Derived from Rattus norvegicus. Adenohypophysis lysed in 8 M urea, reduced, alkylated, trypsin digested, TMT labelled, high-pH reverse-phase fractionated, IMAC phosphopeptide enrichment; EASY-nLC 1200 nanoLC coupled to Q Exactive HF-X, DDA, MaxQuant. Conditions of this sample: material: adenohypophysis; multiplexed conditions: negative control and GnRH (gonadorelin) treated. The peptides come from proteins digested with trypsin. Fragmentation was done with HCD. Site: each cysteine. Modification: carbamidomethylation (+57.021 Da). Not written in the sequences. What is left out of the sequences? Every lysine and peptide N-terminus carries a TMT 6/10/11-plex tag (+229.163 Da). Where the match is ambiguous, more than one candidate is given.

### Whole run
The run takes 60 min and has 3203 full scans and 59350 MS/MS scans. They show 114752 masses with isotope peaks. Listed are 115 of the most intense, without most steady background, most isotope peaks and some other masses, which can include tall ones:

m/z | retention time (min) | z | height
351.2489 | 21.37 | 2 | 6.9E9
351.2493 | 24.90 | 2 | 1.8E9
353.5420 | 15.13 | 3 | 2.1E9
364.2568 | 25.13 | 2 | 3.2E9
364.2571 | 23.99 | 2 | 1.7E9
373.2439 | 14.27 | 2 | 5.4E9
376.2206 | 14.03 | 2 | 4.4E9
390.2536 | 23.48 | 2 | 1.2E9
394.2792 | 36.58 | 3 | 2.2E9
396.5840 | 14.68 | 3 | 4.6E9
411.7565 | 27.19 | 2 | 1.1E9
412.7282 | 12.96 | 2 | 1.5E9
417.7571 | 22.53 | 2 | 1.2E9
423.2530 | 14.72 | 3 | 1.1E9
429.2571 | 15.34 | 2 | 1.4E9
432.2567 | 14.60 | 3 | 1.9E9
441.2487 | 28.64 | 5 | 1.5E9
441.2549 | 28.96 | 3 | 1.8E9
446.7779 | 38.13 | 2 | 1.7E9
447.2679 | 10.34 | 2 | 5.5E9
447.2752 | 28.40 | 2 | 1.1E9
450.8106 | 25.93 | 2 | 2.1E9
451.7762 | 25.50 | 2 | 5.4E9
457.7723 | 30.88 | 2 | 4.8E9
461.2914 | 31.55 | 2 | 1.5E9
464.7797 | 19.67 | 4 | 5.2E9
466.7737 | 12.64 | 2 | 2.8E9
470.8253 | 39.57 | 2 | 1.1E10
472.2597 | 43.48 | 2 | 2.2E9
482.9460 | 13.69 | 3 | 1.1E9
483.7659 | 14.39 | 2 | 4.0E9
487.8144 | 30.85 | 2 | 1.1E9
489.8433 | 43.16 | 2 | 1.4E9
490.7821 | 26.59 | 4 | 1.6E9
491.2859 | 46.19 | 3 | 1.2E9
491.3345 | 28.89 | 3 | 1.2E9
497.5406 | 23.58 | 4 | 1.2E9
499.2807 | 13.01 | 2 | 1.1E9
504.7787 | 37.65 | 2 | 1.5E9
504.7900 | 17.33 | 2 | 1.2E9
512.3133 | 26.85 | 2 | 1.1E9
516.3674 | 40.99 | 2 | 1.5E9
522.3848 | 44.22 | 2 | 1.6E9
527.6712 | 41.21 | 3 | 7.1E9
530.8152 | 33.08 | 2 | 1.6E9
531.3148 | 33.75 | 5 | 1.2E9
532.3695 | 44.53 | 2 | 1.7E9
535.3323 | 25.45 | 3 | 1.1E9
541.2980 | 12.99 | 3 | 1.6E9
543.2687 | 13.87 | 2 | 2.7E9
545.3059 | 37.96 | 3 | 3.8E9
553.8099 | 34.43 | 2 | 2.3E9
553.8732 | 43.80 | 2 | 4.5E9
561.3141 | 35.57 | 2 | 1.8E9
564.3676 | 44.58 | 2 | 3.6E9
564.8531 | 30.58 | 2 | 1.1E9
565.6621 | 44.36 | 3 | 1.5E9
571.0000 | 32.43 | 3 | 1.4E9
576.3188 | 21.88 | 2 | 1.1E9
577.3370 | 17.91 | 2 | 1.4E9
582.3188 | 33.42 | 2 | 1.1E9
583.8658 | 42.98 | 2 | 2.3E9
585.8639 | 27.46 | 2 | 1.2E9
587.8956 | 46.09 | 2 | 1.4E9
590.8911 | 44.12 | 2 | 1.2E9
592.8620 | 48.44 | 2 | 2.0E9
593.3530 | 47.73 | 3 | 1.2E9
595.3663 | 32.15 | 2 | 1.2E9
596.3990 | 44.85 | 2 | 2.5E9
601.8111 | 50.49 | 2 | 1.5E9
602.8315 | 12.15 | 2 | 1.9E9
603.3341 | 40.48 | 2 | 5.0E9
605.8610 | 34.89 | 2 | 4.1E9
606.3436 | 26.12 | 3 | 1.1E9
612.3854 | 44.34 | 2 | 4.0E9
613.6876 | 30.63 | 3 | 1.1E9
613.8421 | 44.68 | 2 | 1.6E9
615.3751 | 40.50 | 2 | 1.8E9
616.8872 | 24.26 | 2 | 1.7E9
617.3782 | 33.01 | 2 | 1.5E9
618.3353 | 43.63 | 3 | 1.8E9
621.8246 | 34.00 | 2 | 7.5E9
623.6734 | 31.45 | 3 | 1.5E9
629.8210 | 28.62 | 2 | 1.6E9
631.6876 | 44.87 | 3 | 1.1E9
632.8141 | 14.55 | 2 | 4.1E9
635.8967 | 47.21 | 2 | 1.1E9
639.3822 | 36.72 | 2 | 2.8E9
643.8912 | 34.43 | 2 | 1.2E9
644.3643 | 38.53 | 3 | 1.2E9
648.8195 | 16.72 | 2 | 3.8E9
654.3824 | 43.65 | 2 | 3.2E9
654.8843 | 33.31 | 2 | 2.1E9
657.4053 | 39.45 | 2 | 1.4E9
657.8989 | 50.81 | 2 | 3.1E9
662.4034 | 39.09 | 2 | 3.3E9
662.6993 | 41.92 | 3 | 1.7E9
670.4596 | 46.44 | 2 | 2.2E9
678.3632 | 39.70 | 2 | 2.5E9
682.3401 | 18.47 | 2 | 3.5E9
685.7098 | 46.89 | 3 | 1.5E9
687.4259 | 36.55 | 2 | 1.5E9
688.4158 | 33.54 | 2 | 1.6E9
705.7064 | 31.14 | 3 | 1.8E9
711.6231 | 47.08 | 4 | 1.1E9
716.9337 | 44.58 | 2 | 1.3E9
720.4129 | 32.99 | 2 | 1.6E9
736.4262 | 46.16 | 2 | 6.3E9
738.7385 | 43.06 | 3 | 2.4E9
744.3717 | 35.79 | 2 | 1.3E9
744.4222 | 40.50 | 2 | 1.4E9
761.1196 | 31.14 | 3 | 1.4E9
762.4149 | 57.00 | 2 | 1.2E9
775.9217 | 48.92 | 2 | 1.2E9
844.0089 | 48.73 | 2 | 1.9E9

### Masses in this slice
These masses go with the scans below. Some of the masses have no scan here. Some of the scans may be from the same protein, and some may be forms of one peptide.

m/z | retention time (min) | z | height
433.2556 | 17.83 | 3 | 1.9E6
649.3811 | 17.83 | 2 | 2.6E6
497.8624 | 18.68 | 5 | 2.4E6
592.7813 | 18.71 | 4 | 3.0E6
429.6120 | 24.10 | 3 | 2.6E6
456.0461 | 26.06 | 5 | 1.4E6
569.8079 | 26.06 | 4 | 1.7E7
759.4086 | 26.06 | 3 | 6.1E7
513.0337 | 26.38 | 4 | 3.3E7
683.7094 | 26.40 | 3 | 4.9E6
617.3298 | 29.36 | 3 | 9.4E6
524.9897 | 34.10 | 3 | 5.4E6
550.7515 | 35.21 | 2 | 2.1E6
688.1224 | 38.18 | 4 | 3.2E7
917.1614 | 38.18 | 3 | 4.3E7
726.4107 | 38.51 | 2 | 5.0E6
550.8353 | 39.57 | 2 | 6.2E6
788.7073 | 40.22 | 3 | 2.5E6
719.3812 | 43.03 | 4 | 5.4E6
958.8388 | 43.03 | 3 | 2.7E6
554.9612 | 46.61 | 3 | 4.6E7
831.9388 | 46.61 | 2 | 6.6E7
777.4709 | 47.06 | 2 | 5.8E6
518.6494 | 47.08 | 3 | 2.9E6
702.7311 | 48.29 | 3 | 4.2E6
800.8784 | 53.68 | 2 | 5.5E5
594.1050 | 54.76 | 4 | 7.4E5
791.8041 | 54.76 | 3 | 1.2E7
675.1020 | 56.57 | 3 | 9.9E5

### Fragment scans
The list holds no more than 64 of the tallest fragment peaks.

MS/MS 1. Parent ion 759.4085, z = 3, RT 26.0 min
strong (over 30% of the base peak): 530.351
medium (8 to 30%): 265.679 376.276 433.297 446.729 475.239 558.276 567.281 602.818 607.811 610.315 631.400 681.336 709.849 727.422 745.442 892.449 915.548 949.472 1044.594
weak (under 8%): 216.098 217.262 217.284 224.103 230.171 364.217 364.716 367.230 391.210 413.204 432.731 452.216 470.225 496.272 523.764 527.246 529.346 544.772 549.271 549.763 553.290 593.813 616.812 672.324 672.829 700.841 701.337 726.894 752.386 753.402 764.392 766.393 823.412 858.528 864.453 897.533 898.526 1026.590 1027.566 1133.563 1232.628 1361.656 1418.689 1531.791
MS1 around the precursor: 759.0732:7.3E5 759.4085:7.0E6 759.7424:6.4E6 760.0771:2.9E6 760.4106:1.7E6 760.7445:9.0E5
Proposed peptide: HEGGPGQGPSVEGLNTPGK (prob. 99%)
Labelled peaks: 530.351 -> y(3), 892.449 -> b(7), 745.442 -> y(5), 558.276 -> b(10)-H2O 2+, 631.400 -> y(4), 949.472 -> b(8), 709.849 -> b(13) 2+, 915.548 -> y(7), 475.239 -> b(8) 2+, 607.811 -> b(11)-H2O 2+, 265.679 -> y(3) 2+, 681.336 -> b(12) 2+, 610.315 -> b(4), 567.281 -> b(10) 2+, 1044.594 -> y(8), 433.297 -> y(2), 446.729 -> b(7) 2+, 376.276 -> y(1), 764.392 -> b(6), 553.290 -> b(3), 496.272 -> b(2), 230.171 -> intact tag, 216.098 -> internal-NT, 1361.656 -> b(12), 367.230 -> b(1), 898.526 -> y(7)-NH3, 766.393 -> b(14) 2+, 1027.566 -> y(8)-NH3, 823.412 -> b(15) 2+, 701.337 -> b(13)-NH3 2+, 616.812 -> b(11) 2+, 523.764 -> b(9) 2+, 1232.628 -> b(11), 858.528 -> y(6), 1133.563 -> b(10), 470.225 -> internal-PSVEG, 700.841 -> b(13)-H2O 2+, 672.829 -> b(12)-NH3 2+, 864.453 -> a(7), 897.533 -> y(7)-H2O, 753.402 -> precursor-H2O 3+, 413.204 -> internal-PSVE, 1418.689 -> b(13), 364.217 -> y(5)-H2O 2+

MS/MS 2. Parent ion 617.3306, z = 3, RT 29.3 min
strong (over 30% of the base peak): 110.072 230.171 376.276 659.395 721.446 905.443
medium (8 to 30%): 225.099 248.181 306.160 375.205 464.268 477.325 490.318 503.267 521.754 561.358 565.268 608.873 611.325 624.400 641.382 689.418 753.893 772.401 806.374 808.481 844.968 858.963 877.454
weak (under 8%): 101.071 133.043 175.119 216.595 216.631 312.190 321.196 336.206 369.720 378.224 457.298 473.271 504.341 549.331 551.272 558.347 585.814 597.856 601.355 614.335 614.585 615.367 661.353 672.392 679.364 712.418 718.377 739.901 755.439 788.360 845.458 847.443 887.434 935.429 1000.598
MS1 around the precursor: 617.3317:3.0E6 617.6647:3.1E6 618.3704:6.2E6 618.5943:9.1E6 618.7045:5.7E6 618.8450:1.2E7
Proposed peptide: SAN(deam)DSTVHSPFTK (prob. 95%)
Labelled peaks: 110.072 -> immonium H, 721.446 -> y(4), 905.443 -> b(7), 376.276 -> y(1), 230.171 -> intact tag, 808.481 -> y(5), 611.325 -> precursor-H2O 3+, 806.374 -> b(6), 521.754 -> b(8) 2+, 565.268 -> b(9) 2+, 225.099 -> internal-HS, 477.325 -> y(2), 503.267 -> b(3), 464.268 -> y(6)-H2O 2+, 788.360 -> b(6)-H2O, 887.434 -> b(7)-H2O, 473.271 -> y(6) 2+

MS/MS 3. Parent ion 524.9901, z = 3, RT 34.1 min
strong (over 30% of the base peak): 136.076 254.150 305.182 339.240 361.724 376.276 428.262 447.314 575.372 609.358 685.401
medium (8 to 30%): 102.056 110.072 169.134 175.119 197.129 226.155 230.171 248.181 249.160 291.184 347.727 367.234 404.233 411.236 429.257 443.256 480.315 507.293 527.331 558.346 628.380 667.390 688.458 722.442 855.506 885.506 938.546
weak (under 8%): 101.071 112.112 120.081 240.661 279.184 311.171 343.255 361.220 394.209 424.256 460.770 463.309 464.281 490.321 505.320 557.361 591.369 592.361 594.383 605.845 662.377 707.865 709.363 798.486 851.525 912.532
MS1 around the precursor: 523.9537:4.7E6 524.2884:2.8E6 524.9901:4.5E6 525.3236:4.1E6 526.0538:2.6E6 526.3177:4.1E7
Proposed peptide: LHEIYIQAK (prob. 99%)
Labelled peaks: 575.372 -> y(3), 376.276 -> y(1), 447.314 -> y(2), 305.182 -> b(3) 2+, 609.358 -> b(3), 136.076 -> immonium Y, 361.724 -> b(4) 2+, 230.171 -> intact tag, 722.442 -> b(4), 110.072 -> immonium H, 558.346 -> y(3)-NH3, 885.506 -> b(5), 480.315 -> b(2), 688.458 -> y(4), 443.256 -> b(5) 2+, 102.056 -> immonium E, 851.525 -> y(5), 343.255 -> b(1), 240.661 -> b(2) 2+, 101.071 -> immonium Q, 557.361 -> y(3)-H2O

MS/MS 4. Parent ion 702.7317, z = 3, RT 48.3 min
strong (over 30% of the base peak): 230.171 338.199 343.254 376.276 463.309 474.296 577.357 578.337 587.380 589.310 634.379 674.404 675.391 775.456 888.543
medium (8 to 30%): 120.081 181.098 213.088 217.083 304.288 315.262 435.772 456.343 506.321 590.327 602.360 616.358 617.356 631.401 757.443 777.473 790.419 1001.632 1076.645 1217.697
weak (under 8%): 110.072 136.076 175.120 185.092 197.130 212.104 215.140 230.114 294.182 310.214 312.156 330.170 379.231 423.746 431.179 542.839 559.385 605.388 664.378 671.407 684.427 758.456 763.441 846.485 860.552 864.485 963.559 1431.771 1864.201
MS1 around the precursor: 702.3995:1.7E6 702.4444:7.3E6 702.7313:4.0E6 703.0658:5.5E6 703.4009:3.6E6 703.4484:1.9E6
Proposed peptide: YIAPTILTDVDPN(deam)SK (prob. 98%)
Labelled peaks: 675.391 -> y(4), 463.309 -> y(2), 674.404 -> b(4), 888.543 -> b(6), 338.199 -> y(4) 2+, 578.337 -> y(3), 230.171 -> intact tag, 775.456 -> b(5), 376.276 -> y(1), 577.357 -> b(3), 757.443 -> b(5)-H2O, 506.321 -> b(2), 213.088 -> internal-DP, 790.419 -> y(5), 1001.632 -> b(7), 1217.697 -> b(9), 217.083 -> internal-TD, 860.552 -> a(6), 197.130 -> internal-TI-H2O, 136.076 -> immonium Y, 431.179 -> internal-TDVD, 312.156 -> internal-VDP, 185.092 -> internal-DP-CO, 215.140 -> internal-TI, 330.170 -> internal-LTD

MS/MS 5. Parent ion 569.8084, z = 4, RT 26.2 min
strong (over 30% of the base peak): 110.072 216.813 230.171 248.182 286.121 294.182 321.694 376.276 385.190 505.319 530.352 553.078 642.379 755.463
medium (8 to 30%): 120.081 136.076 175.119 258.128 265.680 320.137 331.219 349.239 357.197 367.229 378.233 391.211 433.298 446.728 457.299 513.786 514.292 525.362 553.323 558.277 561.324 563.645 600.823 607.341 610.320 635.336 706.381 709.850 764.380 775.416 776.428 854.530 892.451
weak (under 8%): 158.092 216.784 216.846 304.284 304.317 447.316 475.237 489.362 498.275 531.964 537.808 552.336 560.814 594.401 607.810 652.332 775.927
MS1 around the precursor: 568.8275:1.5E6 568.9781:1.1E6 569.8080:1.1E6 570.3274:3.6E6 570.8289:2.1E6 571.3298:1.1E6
The same neutral mass as scan 1, at another charge and at about the same time. The peaks in common include scan 1's b(7), b(7) 2+, b(8) 2+, b(13) 2+, y(1), y(2), y(3) and y(3) 2+.
Proposed peptide: HEGGPGQGPSVEGLNTPGK (prob. 99%)
Labelled peaks: 376.276 -> y(1), 110.072 -> immonium H, 530.352 -> y(3), 230.171 -> intact tag, 433.298 -> y(2), 764.380 -> b(6), 265.680 -> y(3) 2+, 514.292 -> y(8)-NH3 2+, 610.320 -> b(4), 776.428 -> y(14)-H2O 2+, 558.277 -> b(10)-H2O 2+, 709.850 -> b(13) 2+, 446.728 -> b(7) 2+, 892.451 -> b(7), 513.786 -> y(8)-H2O 2+, 607.341 -> y(10)-NH3 2+, 367.229 -> b(1), 607.810 -> b(11)-H2O 2+, 475.237 -> b(8) 2+

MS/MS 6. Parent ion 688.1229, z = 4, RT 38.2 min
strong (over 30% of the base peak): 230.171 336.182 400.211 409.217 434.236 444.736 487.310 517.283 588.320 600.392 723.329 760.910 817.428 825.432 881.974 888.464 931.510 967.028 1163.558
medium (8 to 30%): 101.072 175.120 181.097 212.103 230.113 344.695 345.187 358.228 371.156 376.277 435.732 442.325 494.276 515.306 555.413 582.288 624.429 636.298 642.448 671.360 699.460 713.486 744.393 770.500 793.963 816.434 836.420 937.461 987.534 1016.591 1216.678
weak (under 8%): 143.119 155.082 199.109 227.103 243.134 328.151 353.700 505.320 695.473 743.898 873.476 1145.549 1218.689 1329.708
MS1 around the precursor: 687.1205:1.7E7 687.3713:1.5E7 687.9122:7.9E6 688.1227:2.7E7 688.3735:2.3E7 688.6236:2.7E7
Proposed peptide: ASEATQAVLEKPETLSSDASTR (prob. 99%)
Labelled peaks: 881.974 -> y(14) 2+, 1163.558 -> y(11), 588.320 -> b(4), 825.432 -> y(13) 2+, 888.464 -> b(7), 931.510 -> y(15) 2+, 230.171 -> intact tag, 600.392 -> internal-LEK, 434.236 -> y(4), 817.428 -> b(6), 760.910 -> y(12) 2+, 517.283 -> b(3), 487.310 -> internal-EK, 967.028 -> y(16) 2+, 723.329 -> y(7), 671.360 -> b(5)-H2O, 101.072 -> immonium Q, 345.187 -> y(3)-H2O, 937.461 -> y(9), 793.963 -> b(11) 2+, 987.534 -> b(8), 699.460 -> internal-VLEK, 212.103 -> internal-TQ-H2O, 230.113 -> internal-TQ, 175.120 -> y(1), 816.434 -> y(13)-H2O 2+, 836.420 -> y(8), 636.298 -> y(6), 582.288 -> y(11) 2+, 199.109 -> internal-PE-CO, 227.103 -> internal-PE, 243.134 -> internal-LE, 328.151 -> internal-PET, 1145.549 -> y(11)-H2O

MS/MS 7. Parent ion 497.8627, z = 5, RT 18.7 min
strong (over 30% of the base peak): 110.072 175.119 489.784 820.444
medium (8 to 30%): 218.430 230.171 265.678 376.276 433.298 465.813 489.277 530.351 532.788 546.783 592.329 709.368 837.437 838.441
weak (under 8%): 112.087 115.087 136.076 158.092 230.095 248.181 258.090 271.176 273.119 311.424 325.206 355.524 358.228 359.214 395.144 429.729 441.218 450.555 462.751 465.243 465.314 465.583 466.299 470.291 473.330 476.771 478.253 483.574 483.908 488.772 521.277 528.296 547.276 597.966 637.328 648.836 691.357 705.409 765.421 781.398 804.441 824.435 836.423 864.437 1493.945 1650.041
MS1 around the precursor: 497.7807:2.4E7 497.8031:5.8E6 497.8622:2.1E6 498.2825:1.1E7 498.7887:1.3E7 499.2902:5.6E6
Proposed peptide: SRPAGCPHPCVLPCHPGK (prob. 99%)
Labelled peaks: 110.072 -> immonium H, 530.351 -> y(3), 265.678 -> y(3) 2+, 546.783 -> b(8) 2+, 230.171 -> intact tag, 433.298 -> y(2), 376.276 -> y(1), 521.277 -> b(12) 3+, 462.751 -> y(6) 2+, 478.253 -> b(7) 2+, 450.555 -> b(10) 3+, 781.398 -> b(12) 2+, 112.087 -> immonium R-NH3, 648.836 -> y(9) 2+, 483.574 -> b(11) 3+, 483.908 -> b(11) 3+ isotope, 465.243 -> y(10) 3+, 429.729 -> b(6) 2+

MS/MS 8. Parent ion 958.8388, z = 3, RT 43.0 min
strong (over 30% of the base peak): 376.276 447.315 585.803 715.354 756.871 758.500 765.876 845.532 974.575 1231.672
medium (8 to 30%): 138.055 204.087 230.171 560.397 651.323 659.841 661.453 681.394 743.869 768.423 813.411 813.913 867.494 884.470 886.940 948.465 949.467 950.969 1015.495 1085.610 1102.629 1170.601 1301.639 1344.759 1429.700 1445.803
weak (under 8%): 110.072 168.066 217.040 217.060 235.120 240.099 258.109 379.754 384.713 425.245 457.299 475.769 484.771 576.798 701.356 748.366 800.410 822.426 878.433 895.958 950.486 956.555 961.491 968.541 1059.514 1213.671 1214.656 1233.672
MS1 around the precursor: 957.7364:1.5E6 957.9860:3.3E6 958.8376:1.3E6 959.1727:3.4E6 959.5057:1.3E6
Proposed peptide: GGISHSVTSDMQTIEQESPTLAK (prob. 99%)
Labelled peaks: 758.500 -> y(5), 756.871 -> b(13)-H2O 2+, 845.532 -> y(6), 585.803 -> b(10) 2+, 447.315 -> y(2), 715.354 -> b(12) 2+, 765.876 -> b(13) 2+, 974.575 -> y(7), 376.276 -> y(1), 1231.672 -> y(9), 886.940 -> b(15) 2+, 1102.629 -> y(8), 867.494 -> b(7), 651.323 -> b(11) 2+, 560.397 -> y(3), 1170.601 -> b(10), 1015.495 -> b(17) 2+, 681.394 -> b(5), 813.913 -> b(14)-NH3 2+, 230.171 -> intact tag, 1429.700 -> b(12), 950.969 -> b(16) 2+, 813.411 -> b(14)-H2O 2+, 768.423 -> b(6), 1085.610 -> y(8)-NH3, 1445.803 -> y(11), 661.453 -> y(4), 1301.639 -> b(11), 1344.759 -> y(10), 258.109 -> internal-EQ, 484.771 -> b(8) 2+, 384.713 -> b(6) 2+, 576.798 -> b(10)-H2O 2+, 968.541 -> b(8), 956.555 -> y(7)-H2O, 1213.671 -> y(9)-H2O, 240.099 -> internal-EQ-H2O, 425.245 -> b(7)-H2O 2+, 822.426 -> b(14) 2+, 475.769 -> b(8)-H2O 2+, 110.072 -> immonium H, 1214.656 -> y(9)-NH3, 457.299 -> b(3), 379.754 -> y(5) 2+, 878.433 -> b(15)-NH3 2+

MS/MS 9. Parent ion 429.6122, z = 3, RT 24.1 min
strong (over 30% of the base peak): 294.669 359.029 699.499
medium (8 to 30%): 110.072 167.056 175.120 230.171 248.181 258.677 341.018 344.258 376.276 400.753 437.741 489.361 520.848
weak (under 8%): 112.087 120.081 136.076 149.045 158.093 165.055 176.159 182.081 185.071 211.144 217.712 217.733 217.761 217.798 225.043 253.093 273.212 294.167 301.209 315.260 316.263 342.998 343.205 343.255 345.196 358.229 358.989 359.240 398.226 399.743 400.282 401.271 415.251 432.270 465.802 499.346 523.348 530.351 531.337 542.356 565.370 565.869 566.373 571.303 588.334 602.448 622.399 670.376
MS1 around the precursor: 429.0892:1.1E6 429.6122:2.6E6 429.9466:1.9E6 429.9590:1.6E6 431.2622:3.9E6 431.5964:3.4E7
Proposed peptide: RSDPLLK (prob. 80%)
Labelled peaks: 294.669 -> b(3) 2+, 699.499 -> y(4), 230.171 -> intact tag, 376.276 -> y(1), 489.361 -> y(2), 571.303 -> b(3)-NH3, 588.334 -> b(3), 399.743 -> b(5) 2+, 602.448 -> y(3), 112.087 -> immonium R-NH3

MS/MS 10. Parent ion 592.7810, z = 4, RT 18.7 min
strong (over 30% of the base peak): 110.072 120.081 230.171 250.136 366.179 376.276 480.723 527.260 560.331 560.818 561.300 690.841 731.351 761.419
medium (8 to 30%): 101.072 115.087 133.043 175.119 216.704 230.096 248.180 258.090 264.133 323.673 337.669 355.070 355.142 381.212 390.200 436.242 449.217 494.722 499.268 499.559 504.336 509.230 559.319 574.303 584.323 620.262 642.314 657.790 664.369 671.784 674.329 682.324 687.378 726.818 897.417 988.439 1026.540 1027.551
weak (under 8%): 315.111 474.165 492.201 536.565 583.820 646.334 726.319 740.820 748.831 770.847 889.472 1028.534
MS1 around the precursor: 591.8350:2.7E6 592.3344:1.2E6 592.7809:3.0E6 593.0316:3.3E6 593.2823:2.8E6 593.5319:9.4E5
Proposed peptide: CHFGPCPPCHQPCQK (prob. 99%)
Labelled peaks: 761.419 -> y(4), 690.841 -> y(9) 2+, 527.260 -> b(2), 120.081 -> immonium F, 110.072 -> immonium H, 230.171 -> intact tag, 731.351 -> b(4), 376.276 -> y(1), 366.179 -> b(4) 2+, 381.212 -> y(4) 2+, 504.336 -> y(2), 494.722 -> b(6) 2+, 674.329 -> b(3), 258.090 -> internal-PC, 390.200 -> b(1), 230.096 -> internal-PC-CO, 664.369 -> y(3), 642.314 -> y(8) 2+, 620.262 -> internal-PPCHQ, 133.043 -> immonium C(cam), 101.072 -> immonium Q, 682.324 -> y(9)-NH3 2+, 1027.551 -> y(6) isotope, 499.268 -> a(2), 264.133 -> b(2) 2+, 671.784 -> b(9) 2+, 1026.540 -> y(6), 988.439 -> b(6), 337.669 -> b(3) 2+, 355.142 -> internal-PCP, 646.334 -> a(3), 889.472 -> y(5), 315.111 -> internal-GPC, 770.847 -> y(10) 2+, 536.565 -> b(11) 3+, 492.201 -> internal-PPCH

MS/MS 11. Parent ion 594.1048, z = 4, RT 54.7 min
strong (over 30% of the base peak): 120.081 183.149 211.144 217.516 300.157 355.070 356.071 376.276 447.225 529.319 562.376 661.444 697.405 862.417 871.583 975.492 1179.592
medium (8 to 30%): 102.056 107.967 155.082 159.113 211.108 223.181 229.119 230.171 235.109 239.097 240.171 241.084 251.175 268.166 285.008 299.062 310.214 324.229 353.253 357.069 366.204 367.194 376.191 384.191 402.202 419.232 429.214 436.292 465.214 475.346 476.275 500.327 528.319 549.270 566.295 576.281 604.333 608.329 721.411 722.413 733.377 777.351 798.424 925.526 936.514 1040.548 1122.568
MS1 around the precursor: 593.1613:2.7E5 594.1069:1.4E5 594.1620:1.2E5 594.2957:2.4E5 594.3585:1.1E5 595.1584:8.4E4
Proposed peptide: VM(ox)QEEIFGPILPIVSVK (prob. 99%)
Labelled peaks: 120.081 -> immonium F, 562.376 -> y(3), 376.276 -> y(1), 871.583 -> y(6), 862.417 -> b(5), 447.225 -> internal-EIFG, 661.444 -> y(4), 1179.592 -> b(8), 475.346 -> y(2), 230.171 -> intact tag, 102.056 -> immonium E, 476.275 -> b(2), 268.166 -> internal-GPI, 733.377 -> b(4), 604.333 -> b(3), 1122.568 -> b(7), 324.229 -> internal-PIL, 798.424 -> b(5)-CH4SO, 310.214 -> internal-PIV, 436.292 -> y(6) 2+

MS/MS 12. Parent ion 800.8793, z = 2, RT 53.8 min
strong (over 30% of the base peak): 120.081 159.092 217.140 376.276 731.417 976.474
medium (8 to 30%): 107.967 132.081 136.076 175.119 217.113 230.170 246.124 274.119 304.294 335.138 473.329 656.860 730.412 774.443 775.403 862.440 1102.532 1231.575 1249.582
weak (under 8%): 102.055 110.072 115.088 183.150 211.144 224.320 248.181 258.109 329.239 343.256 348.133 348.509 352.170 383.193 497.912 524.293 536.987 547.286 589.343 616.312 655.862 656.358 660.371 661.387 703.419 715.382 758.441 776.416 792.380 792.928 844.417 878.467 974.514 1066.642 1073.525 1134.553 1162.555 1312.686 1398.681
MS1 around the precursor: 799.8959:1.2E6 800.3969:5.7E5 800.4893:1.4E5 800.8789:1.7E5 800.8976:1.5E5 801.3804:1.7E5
Proposed peptide: STELDSNWSWF (prob. 99%)
Labelled peaks: 159.092 -> immonium W, 120.081 -> immonium F, 976.474 -> b(7), 230.170 -> intact tag, 1231.575 -> b(9)-H2O, 775.403 -> b(5), 862.440 -> b(6), 1249.582 -> b(9), 660.371 -> b(4), 352.170 -> y(2), 844.417 -> b(6)-H2O, 547.286 -> b(3), 102.055 -> immonium E, 1162.555 -> b(8), 1134.553 -> a(8)

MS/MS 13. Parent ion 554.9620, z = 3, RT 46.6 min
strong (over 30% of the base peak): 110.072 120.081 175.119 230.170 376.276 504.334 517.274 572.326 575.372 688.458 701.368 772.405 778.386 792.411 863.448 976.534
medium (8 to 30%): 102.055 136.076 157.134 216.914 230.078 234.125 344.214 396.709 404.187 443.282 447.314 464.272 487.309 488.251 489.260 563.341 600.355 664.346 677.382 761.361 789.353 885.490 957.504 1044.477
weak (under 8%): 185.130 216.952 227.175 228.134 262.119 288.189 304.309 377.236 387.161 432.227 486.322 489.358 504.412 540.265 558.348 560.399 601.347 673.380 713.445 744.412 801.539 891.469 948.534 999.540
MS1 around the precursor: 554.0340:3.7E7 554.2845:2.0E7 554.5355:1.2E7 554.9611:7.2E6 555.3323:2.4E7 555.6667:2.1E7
Proposed peptide: NVEEAINFINDR (prob. 99%)
Labelled peaks: 772.405 -> b(5), 701.368 -> b(4), 778.386 -> y(6), 120.081 -> immonium F, 175.119 -> y(1), 517.274 -> y(4), 572.326 -> b(3), 230.170 -> intact tag, 443.282 -> b(2), 102.055 -> immonium E, 664.346 -> y(5), 404.187 -> y(3), 761.361 -> y(6)-NH3, 344.214 -> b(1), 885.490 -> b(6), 387.161 -> y(3)-NH3, 999.540 -> b(7), 744.412 -> a(5), 891.469 -> y(7)

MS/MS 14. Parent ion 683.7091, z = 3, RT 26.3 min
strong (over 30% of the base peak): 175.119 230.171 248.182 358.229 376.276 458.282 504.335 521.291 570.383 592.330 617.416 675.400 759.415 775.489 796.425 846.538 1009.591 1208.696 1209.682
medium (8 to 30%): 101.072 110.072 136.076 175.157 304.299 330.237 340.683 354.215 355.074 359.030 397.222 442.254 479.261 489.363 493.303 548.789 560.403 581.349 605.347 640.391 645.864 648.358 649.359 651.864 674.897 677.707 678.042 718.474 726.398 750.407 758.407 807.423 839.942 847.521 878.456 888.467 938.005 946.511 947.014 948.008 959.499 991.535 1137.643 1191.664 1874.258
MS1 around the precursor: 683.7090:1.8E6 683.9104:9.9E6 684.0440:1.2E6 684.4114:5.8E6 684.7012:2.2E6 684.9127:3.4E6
Proposed peptide: LDERPIHAEPQYPVR (prob. 99%)
Labelled peaks: 230.171 -> intact tag, 458.282 -> b(2), 796.425 -> y(13) 2+, 175.119 -> y(1), 759.415 -> y(6), 110.072 -> immonium H, 136.076 -> immonium Y, 678.042 -> precursor-NH3 3+, 645.864 -> b(9) 2+, 839.942 -> b(12) 2+, 354.215 -> y(3)-NH3, 959.499 -> y(8), 938.005 -> b(14) 2+, 548.789 -> y(9) 2+, 677.707 -> precursor-H2O 3+, 726.398 -> b(4)-NH3, 888.467 -> y(7), 101.072 -> immonium Q, 758.407 -> b(11) 2+
Likely also present: QYAGTGALK (2+, m/z 683.91): 376.276 -> y(1), 489.363 -> y(2), 521.291 -> b(2), 560.403 -> y(3), 592.330 -> b(3), 617.416 -> y(4), 718.474 -> y(5), 775.489 -> y(6), 807.423 -> b(6), 878.456 -> b(7), 1009.591 -> y(8)

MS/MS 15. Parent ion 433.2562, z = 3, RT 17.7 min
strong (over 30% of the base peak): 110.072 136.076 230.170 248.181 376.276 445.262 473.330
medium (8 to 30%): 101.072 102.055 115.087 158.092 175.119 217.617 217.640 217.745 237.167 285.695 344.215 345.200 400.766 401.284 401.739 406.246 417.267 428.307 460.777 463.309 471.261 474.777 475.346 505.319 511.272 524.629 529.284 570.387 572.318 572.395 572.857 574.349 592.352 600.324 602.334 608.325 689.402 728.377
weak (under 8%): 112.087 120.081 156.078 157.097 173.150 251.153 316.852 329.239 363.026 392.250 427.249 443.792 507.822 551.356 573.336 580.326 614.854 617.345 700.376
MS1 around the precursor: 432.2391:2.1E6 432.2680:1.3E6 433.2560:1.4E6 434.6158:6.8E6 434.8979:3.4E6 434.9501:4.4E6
Proposed peptide: DPSAQPPK (prob. 98%)
Labelled peaks: 376.276 -> y(1), 230.170 -> intact tag, 473.330 -> y(2), 345.200 -> b(1), 600.324 -> b(4), 570.387 -> y(3), 285.695 -> y(3) 2+, 511.272 -> b(3)-H2O, 101.072 -> immonium Q, 529.284 -> b(3), 237.167 -> y(2) 2+, 728.377 -> b(5), 427.249 -> precursor-H2O 3+

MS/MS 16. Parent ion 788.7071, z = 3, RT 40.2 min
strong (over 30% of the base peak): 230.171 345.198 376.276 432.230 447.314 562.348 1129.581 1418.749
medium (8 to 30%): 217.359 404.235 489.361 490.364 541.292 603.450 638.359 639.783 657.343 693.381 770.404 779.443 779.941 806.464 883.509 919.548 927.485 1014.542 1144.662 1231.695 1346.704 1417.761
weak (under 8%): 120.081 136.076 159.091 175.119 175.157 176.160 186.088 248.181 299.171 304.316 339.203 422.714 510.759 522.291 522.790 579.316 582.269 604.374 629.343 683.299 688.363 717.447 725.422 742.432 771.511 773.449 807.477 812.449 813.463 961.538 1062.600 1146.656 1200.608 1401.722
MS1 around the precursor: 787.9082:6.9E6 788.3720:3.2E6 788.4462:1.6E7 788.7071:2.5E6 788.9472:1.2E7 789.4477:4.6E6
Proposed peptide: SSHFSSWDDSADSYWK selected as M+1 (prob. 99%)
Labelled peaks: 376.276 -> y(1), 230.171 -> intact tag, 404.235 -> b(2), 541.292 -> b(3), 927.485 -> y(5), 639.783 -> b(9) 2+, 812.449 -> y(4), 683.299 -> b(10) 2+, 582.269 -> b(8) 2+, 159.091 -> immonium W, 725.422 -> y(3), 688.363 -> b(4), 120.081 -> immonium F, 136.076 -> immonium Y, 422.714 -> b(6)-H2O 2+

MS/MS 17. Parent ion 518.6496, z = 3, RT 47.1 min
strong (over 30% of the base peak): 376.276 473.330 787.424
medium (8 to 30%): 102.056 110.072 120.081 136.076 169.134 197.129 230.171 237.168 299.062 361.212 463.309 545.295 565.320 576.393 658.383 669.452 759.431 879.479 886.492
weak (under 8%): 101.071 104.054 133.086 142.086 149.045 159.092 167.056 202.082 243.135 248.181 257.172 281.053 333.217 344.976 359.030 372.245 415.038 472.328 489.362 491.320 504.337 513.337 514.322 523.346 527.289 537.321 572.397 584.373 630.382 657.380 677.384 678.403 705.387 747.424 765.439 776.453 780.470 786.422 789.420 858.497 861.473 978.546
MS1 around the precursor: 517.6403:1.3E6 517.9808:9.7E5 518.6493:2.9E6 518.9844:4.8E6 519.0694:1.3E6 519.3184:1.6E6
Proposed peptide: STFISNVLSK (prob. 99%)
Labelled peaks: 376.276 -> y(1), 463.309 -> y(2), 230.171 -> intact tag, 576.393 -> y(3), 120.081 -> immonium F, 565.320 -> b(3), 879.479 -> b(6), 678.403 -> b(4), 747.424 -> b(5)-H2O, 765.439 -> b(5), 537.321 -> a(3), 861.473 -> b(6)-H2O, 978.546 -> b(7)

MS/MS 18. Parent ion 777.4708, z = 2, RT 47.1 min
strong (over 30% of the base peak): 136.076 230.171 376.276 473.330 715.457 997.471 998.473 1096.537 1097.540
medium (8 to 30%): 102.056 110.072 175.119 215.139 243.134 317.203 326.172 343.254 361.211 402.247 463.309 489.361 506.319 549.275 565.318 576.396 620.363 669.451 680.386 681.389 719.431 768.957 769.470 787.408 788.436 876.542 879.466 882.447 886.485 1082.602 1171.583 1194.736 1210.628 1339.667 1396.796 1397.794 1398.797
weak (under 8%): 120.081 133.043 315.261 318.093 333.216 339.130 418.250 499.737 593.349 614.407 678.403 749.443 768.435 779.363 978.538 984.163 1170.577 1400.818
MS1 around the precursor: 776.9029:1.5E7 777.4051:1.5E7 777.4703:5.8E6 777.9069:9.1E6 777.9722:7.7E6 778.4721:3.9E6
Same neutral mass as scan 17, in a different charge state and at about the same time. Shared peaks include scan 17's b(3), b(4), b(7), y(1), y(2) and y(3).
Proposed peptide: STFISNVLSK (prob. 90%)
Labelled peaks: 230.171 -> intact tag, 376.276 -> y(1), 463.309 -> y(2), 876.542 -> y(6), 768.957 -> precursor-NH3 2+, 317.203 -> b(1), 565.318 -> b(3), 576.396 -> y(3), 678.403 -> b(4), 978.538 -> b(7), 418.250 -> b(2), 120.081 -> immonium F

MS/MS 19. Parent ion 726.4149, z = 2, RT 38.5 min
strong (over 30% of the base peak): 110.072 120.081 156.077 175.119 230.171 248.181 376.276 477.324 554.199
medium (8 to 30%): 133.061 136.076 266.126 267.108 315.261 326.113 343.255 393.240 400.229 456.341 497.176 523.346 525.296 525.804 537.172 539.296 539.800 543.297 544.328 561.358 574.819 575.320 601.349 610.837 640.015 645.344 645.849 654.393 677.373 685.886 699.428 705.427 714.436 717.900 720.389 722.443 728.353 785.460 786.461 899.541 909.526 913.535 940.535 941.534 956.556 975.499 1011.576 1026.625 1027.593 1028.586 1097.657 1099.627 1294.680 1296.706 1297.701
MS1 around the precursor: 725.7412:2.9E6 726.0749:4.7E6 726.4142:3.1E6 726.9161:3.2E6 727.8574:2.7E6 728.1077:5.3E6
Proposed peptide: TAQALAQLAAQH (prob. 85%)
Labelled peaks: 110.072 -> immonium H, 230.171 -> intact tag, 156.077 -> y(1), 913.535 -> b(7), 539.296 -> y(5), 714.436 -> b(5), 601.349 -> b(4), 267.108 -> y(2)-NH3, 717.900 -> precursor-NH3 2+, 1097.657 -> b(9), 1026.625 -> b(8), 266.126 -> y(2)-H2O

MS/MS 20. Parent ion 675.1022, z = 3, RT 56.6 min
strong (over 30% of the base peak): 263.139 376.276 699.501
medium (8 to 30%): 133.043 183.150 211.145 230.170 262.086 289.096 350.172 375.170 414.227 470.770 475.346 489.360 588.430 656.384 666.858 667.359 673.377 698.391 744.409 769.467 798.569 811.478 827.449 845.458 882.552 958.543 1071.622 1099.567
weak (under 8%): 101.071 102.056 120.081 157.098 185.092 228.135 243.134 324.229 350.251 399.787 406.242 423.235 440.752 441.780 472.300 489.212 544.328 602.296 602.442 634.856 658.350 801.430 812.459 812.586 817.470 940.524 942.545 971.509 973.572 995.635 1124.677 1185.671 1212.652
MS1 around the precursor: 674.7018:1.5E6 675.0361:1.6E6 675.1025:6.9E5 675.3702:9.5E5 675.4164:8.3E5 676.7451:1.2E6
Proposed peptide: PSELLLLETPLIVK (prob. 99%)
Labelled peaks: 376.276 -> y(1), 798.569 -> y(5), 882.552 -> b(6), 475.346 -> y(2), 769.467 -> b(5), 588.430 -> y(3), 656.384 -> b(4), 230.170 -> intact tag, 995.635 -> b(7), 1124.677 -> b(8), 324.229 -> internal-PLI, 102.056 -> immonium E, 399.787 -> y(5) 2+

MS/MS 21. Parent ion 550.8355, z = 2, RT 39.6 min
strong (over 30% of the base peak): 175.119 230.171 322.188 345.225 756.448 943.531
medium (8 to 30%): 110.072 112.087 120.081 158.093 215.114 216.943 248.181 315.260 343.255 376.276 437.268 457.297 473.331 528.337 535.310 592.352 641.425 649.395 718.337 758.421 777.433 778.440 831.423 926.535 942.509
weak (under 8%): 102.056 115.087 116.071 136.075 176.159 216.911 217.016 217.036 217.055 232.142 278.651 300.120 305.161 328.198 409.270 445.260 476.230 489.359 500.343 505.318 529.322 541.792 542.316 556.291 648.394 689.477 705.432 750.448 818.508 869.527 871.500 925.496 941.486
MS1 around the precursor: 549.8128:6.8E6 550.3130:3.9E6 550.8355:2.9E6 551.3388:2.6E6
Proposed peptide: LNALDLGR (prob. 99%)
Labelled peaks: 345.225 -> y(3), 756.448 -> b(5), 175.119 -> y(1), 230.171 -> intact tag, 158.093 -> y(1)-NH3, 758.421 -> y(7), 528.337 -> b(3), 343.255 -> b(1), 215.114 -> y(2)-NH3, 315.260 -> a(1), 457.297 -> b(2), 112.087 -> immonium R-NH3, 641.425 -> b(4), 232.142 -> y(2), 542.316 -> precursor-NH3 2+, 869.527 -> b(6), 328.198 -> y(3)-NH3, 500.343 -> a(3)
Likely also present: EQCALLLSEK (3+, m/z 550.32): 376.276 -> y(1), 505.318 -> y(2), 592.352 -> y(3), 705.432 -> y(4), 718.337 -> b(4), 831.423 -> b(5)

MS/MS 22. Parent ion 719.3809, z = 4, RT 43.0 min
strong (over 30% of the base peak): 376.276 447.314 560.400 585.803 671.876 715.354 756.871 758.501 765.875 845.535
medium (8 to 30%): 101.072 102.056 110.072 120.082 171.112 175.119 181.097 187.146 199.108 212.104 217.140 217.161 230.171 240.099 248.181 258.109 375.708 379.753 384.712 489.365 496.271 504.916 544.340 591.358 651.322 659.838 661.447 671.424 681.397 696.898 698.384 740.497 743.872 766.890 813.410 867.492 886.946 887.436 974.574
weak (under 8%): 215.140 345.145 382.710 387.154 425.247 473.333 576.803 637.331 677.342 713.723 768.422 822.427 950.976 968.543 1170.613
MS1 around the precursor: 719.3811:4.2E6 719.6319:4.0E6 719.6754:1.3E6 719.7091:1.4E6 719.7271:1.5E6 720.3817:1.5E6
The same neutral mass as scan 8, at another charge and at about the same time. The peaks in common include scan 8's y(1), y(2), y(3), y(4), y(5), y(5) 2+, y(6) and y(7).
Proposed peptide: GGISHSVTSDMQTIEQESPTLAK (prob. 99%)
Labelled peaks: 758.501 -> y(5), 756.871 -> b(13)-H2O 2+, 447.314 -> y(2), 376.276 -> y(1), 585.803 -> b(10) 2+, 715.354 -> b(12) 2+, 765.875 -> b(13) 2+, 560.400 -> y(3), 845.535 -> y(6), 651.322 -> b(11) 2+, 230.171 -> intact tag, 661.447 -> y(4), 379.753 -> y(5) 2+, 258.109 -> internal-EQ, 240.099 -> internal-EQ-H2O, 110.072 -> immonium H, 813.410 -> b(14)-H2O 2+, 886.946 -> b(15) 2+, 101.072 -> immonium Q, 384.712 -> b(6) 2+, 867.492 -> b(7), 199.108 -> internal-PT, 181.097 -> internal-PT-H2O, 740.497 -> y(5)-H2O, 375.708 -> b(6)-H2O 2+, 974.574 -> y(7), 171.112 -> internal-GI, 102.056 -> immonium E, 544.340 -> b(4), 681.397 -> b(5), 187.146 -> internal-TI-CO, 1170.613 -> b(10), 822.427 -> b(14) 2+, 576.803 -> b(10)-H2O 2+, 425.247 -> b(7)-H2O 2+, 215.140 -> internal-TI, 768.422 -> b(6), 968.543 -> b(8), 950.976 -> b(16) 2+, 387.154 -> internal-EQE, 345.145 -> internal-QES

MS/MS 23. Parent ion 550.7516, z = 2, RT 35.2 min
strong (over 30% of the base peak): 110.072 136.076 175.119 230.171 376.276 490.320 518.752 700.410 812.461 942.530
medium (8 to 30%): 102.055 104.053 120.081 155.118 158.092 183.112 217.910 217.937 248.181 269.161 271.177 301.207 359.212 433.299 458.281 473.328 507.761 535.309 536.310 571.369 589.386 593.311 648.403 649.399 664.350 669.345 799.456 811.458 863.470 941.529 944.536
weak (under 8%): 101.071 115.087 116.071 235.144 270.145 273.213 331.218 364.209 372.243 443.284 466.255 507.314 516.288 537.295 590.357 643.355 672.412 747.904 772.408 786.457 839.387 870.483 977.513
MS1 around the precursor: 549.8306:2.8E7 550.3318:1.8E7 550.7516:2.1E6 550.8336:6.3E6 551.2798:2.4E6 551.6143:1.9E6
Proposed peptide: unidentified

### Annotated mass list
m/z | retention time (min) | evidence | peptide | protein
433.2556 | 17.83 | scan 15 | DPSAQPPK | Zc3h18
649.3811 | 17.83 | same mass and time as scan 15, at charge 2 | DPSAQPPK | Zc3h18
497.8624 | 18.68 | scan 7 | SRPAGCPHPCVLPCHPGK | Nfxl1
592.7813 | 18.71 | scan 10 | CHFGPCPPCHQPCQK | Nfxl1
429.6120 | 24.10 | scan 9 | RSDPLLK (uncertain) | Pcdhgc3, if the peptide is right
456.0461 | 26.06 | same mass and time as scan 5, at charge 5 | HEGGPGQGPSVEGLNTPGK | Arfgap3
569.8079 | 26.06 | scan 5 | HEGGPGQGPSVEGLNTPGK | Arfgap3
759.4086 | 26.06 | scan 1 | HEGGPGQGPSVEGLNTPGK | Arfgap3
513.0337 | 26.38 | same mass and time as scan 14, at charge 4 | LDERPIHAEPQYPVR | Cdh2
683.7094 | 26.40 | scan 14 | LDERPIHAEPQYPVR | Cdh2
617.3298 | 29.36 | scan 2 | SAN(deam)DSTVHSPFTK | Ubap2l
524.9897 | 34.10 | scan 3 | LHEIYIQAK | Pcdhgc3
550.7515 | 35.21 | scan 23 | unlabelled | -
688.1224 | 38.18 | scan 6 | ASEATQAVLEKPETLSSDASTR | Acadvl
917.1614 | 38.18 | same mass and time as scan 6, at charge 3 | ASEATQAVLEKPETLSSDASTR | Acadvl
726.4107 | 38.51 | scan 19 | TAQALAQLAAQH | Ubap2l
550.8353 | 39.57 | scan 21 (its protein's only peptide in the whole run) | LNALDLGR | Eef2k (rests on one peptide)
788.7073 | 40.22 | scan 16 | SSHFSSWDDSADSYWK selected as M+1 | Arfgap3
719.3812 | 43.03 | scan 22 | GGISHSVTSDMQTIEQESPTLAK | Arfgap3
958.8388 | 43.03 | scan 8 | GGISHSVTSDMQTIEQESPTLAK | Arfgap3
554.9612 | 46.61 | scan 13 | NVEEAINFINDR | Aldh3a2
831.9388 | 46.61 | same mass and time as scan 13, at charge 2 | NVEEAINFINDR | Aldh3a2
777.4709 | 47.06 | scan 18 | STFISNVLSK | Ahctf1
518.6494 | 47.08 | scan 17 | STFISNVLSK | Ahctf1
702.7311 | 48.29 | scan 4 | YIAPTILTDVDPN(deam)SK | Aldh3a2
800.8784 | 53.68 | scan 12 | STELDSNWSWF | Arfgap3
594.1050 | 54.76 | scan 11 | VM(ox)QEEIFGPILPIVSVK | Aldh3a2
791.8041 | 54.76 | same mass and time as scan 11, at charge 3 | VM(ox)QEEIFGPILPIVSVK | Aldh3a2
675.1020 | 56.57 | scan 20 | PSELLLLETPLIVK | Ahctf1

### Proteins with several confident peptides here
- Scans 1, 5, 8, 12, 16 and 22: 4 peptides of ADP-ribosylation factor GTPase-activating protein 3 (Arfgap3, Q4KLN7). These scans cover residues 64-74, 187-205, 315-337 and 374-389 of its 525 residues.
- Scans 2 and 19: 2 peptides of Ubiquitin associated protein 2-like (Ubap2l, A0A8I5ZUK2). These scans cover residues 404-415 and 444-456 of its 1123 residues.
- Scans 4, 11 and 13: 3 peptides of Aldehyde dehydrogenase family 3 member A2 (Aldh3a2, P30839). These scans cover residues 312-355 of its 484 residues.
- Scans 7 and 10: 2 peptides of Nuclear transcription factor, X-box binding-like 1 (Nfxl1, F1LNF3). These scans cover residues 578-592 and 762-779 of its 965 residues.
- Scans 17, 18 and 20: 2 peptides of AT hook containing transcription factor 1 (Ahctf1, A0A0G2K160). These scans cover residues 1124-1133 and 1239-1252 of its 2312 residues.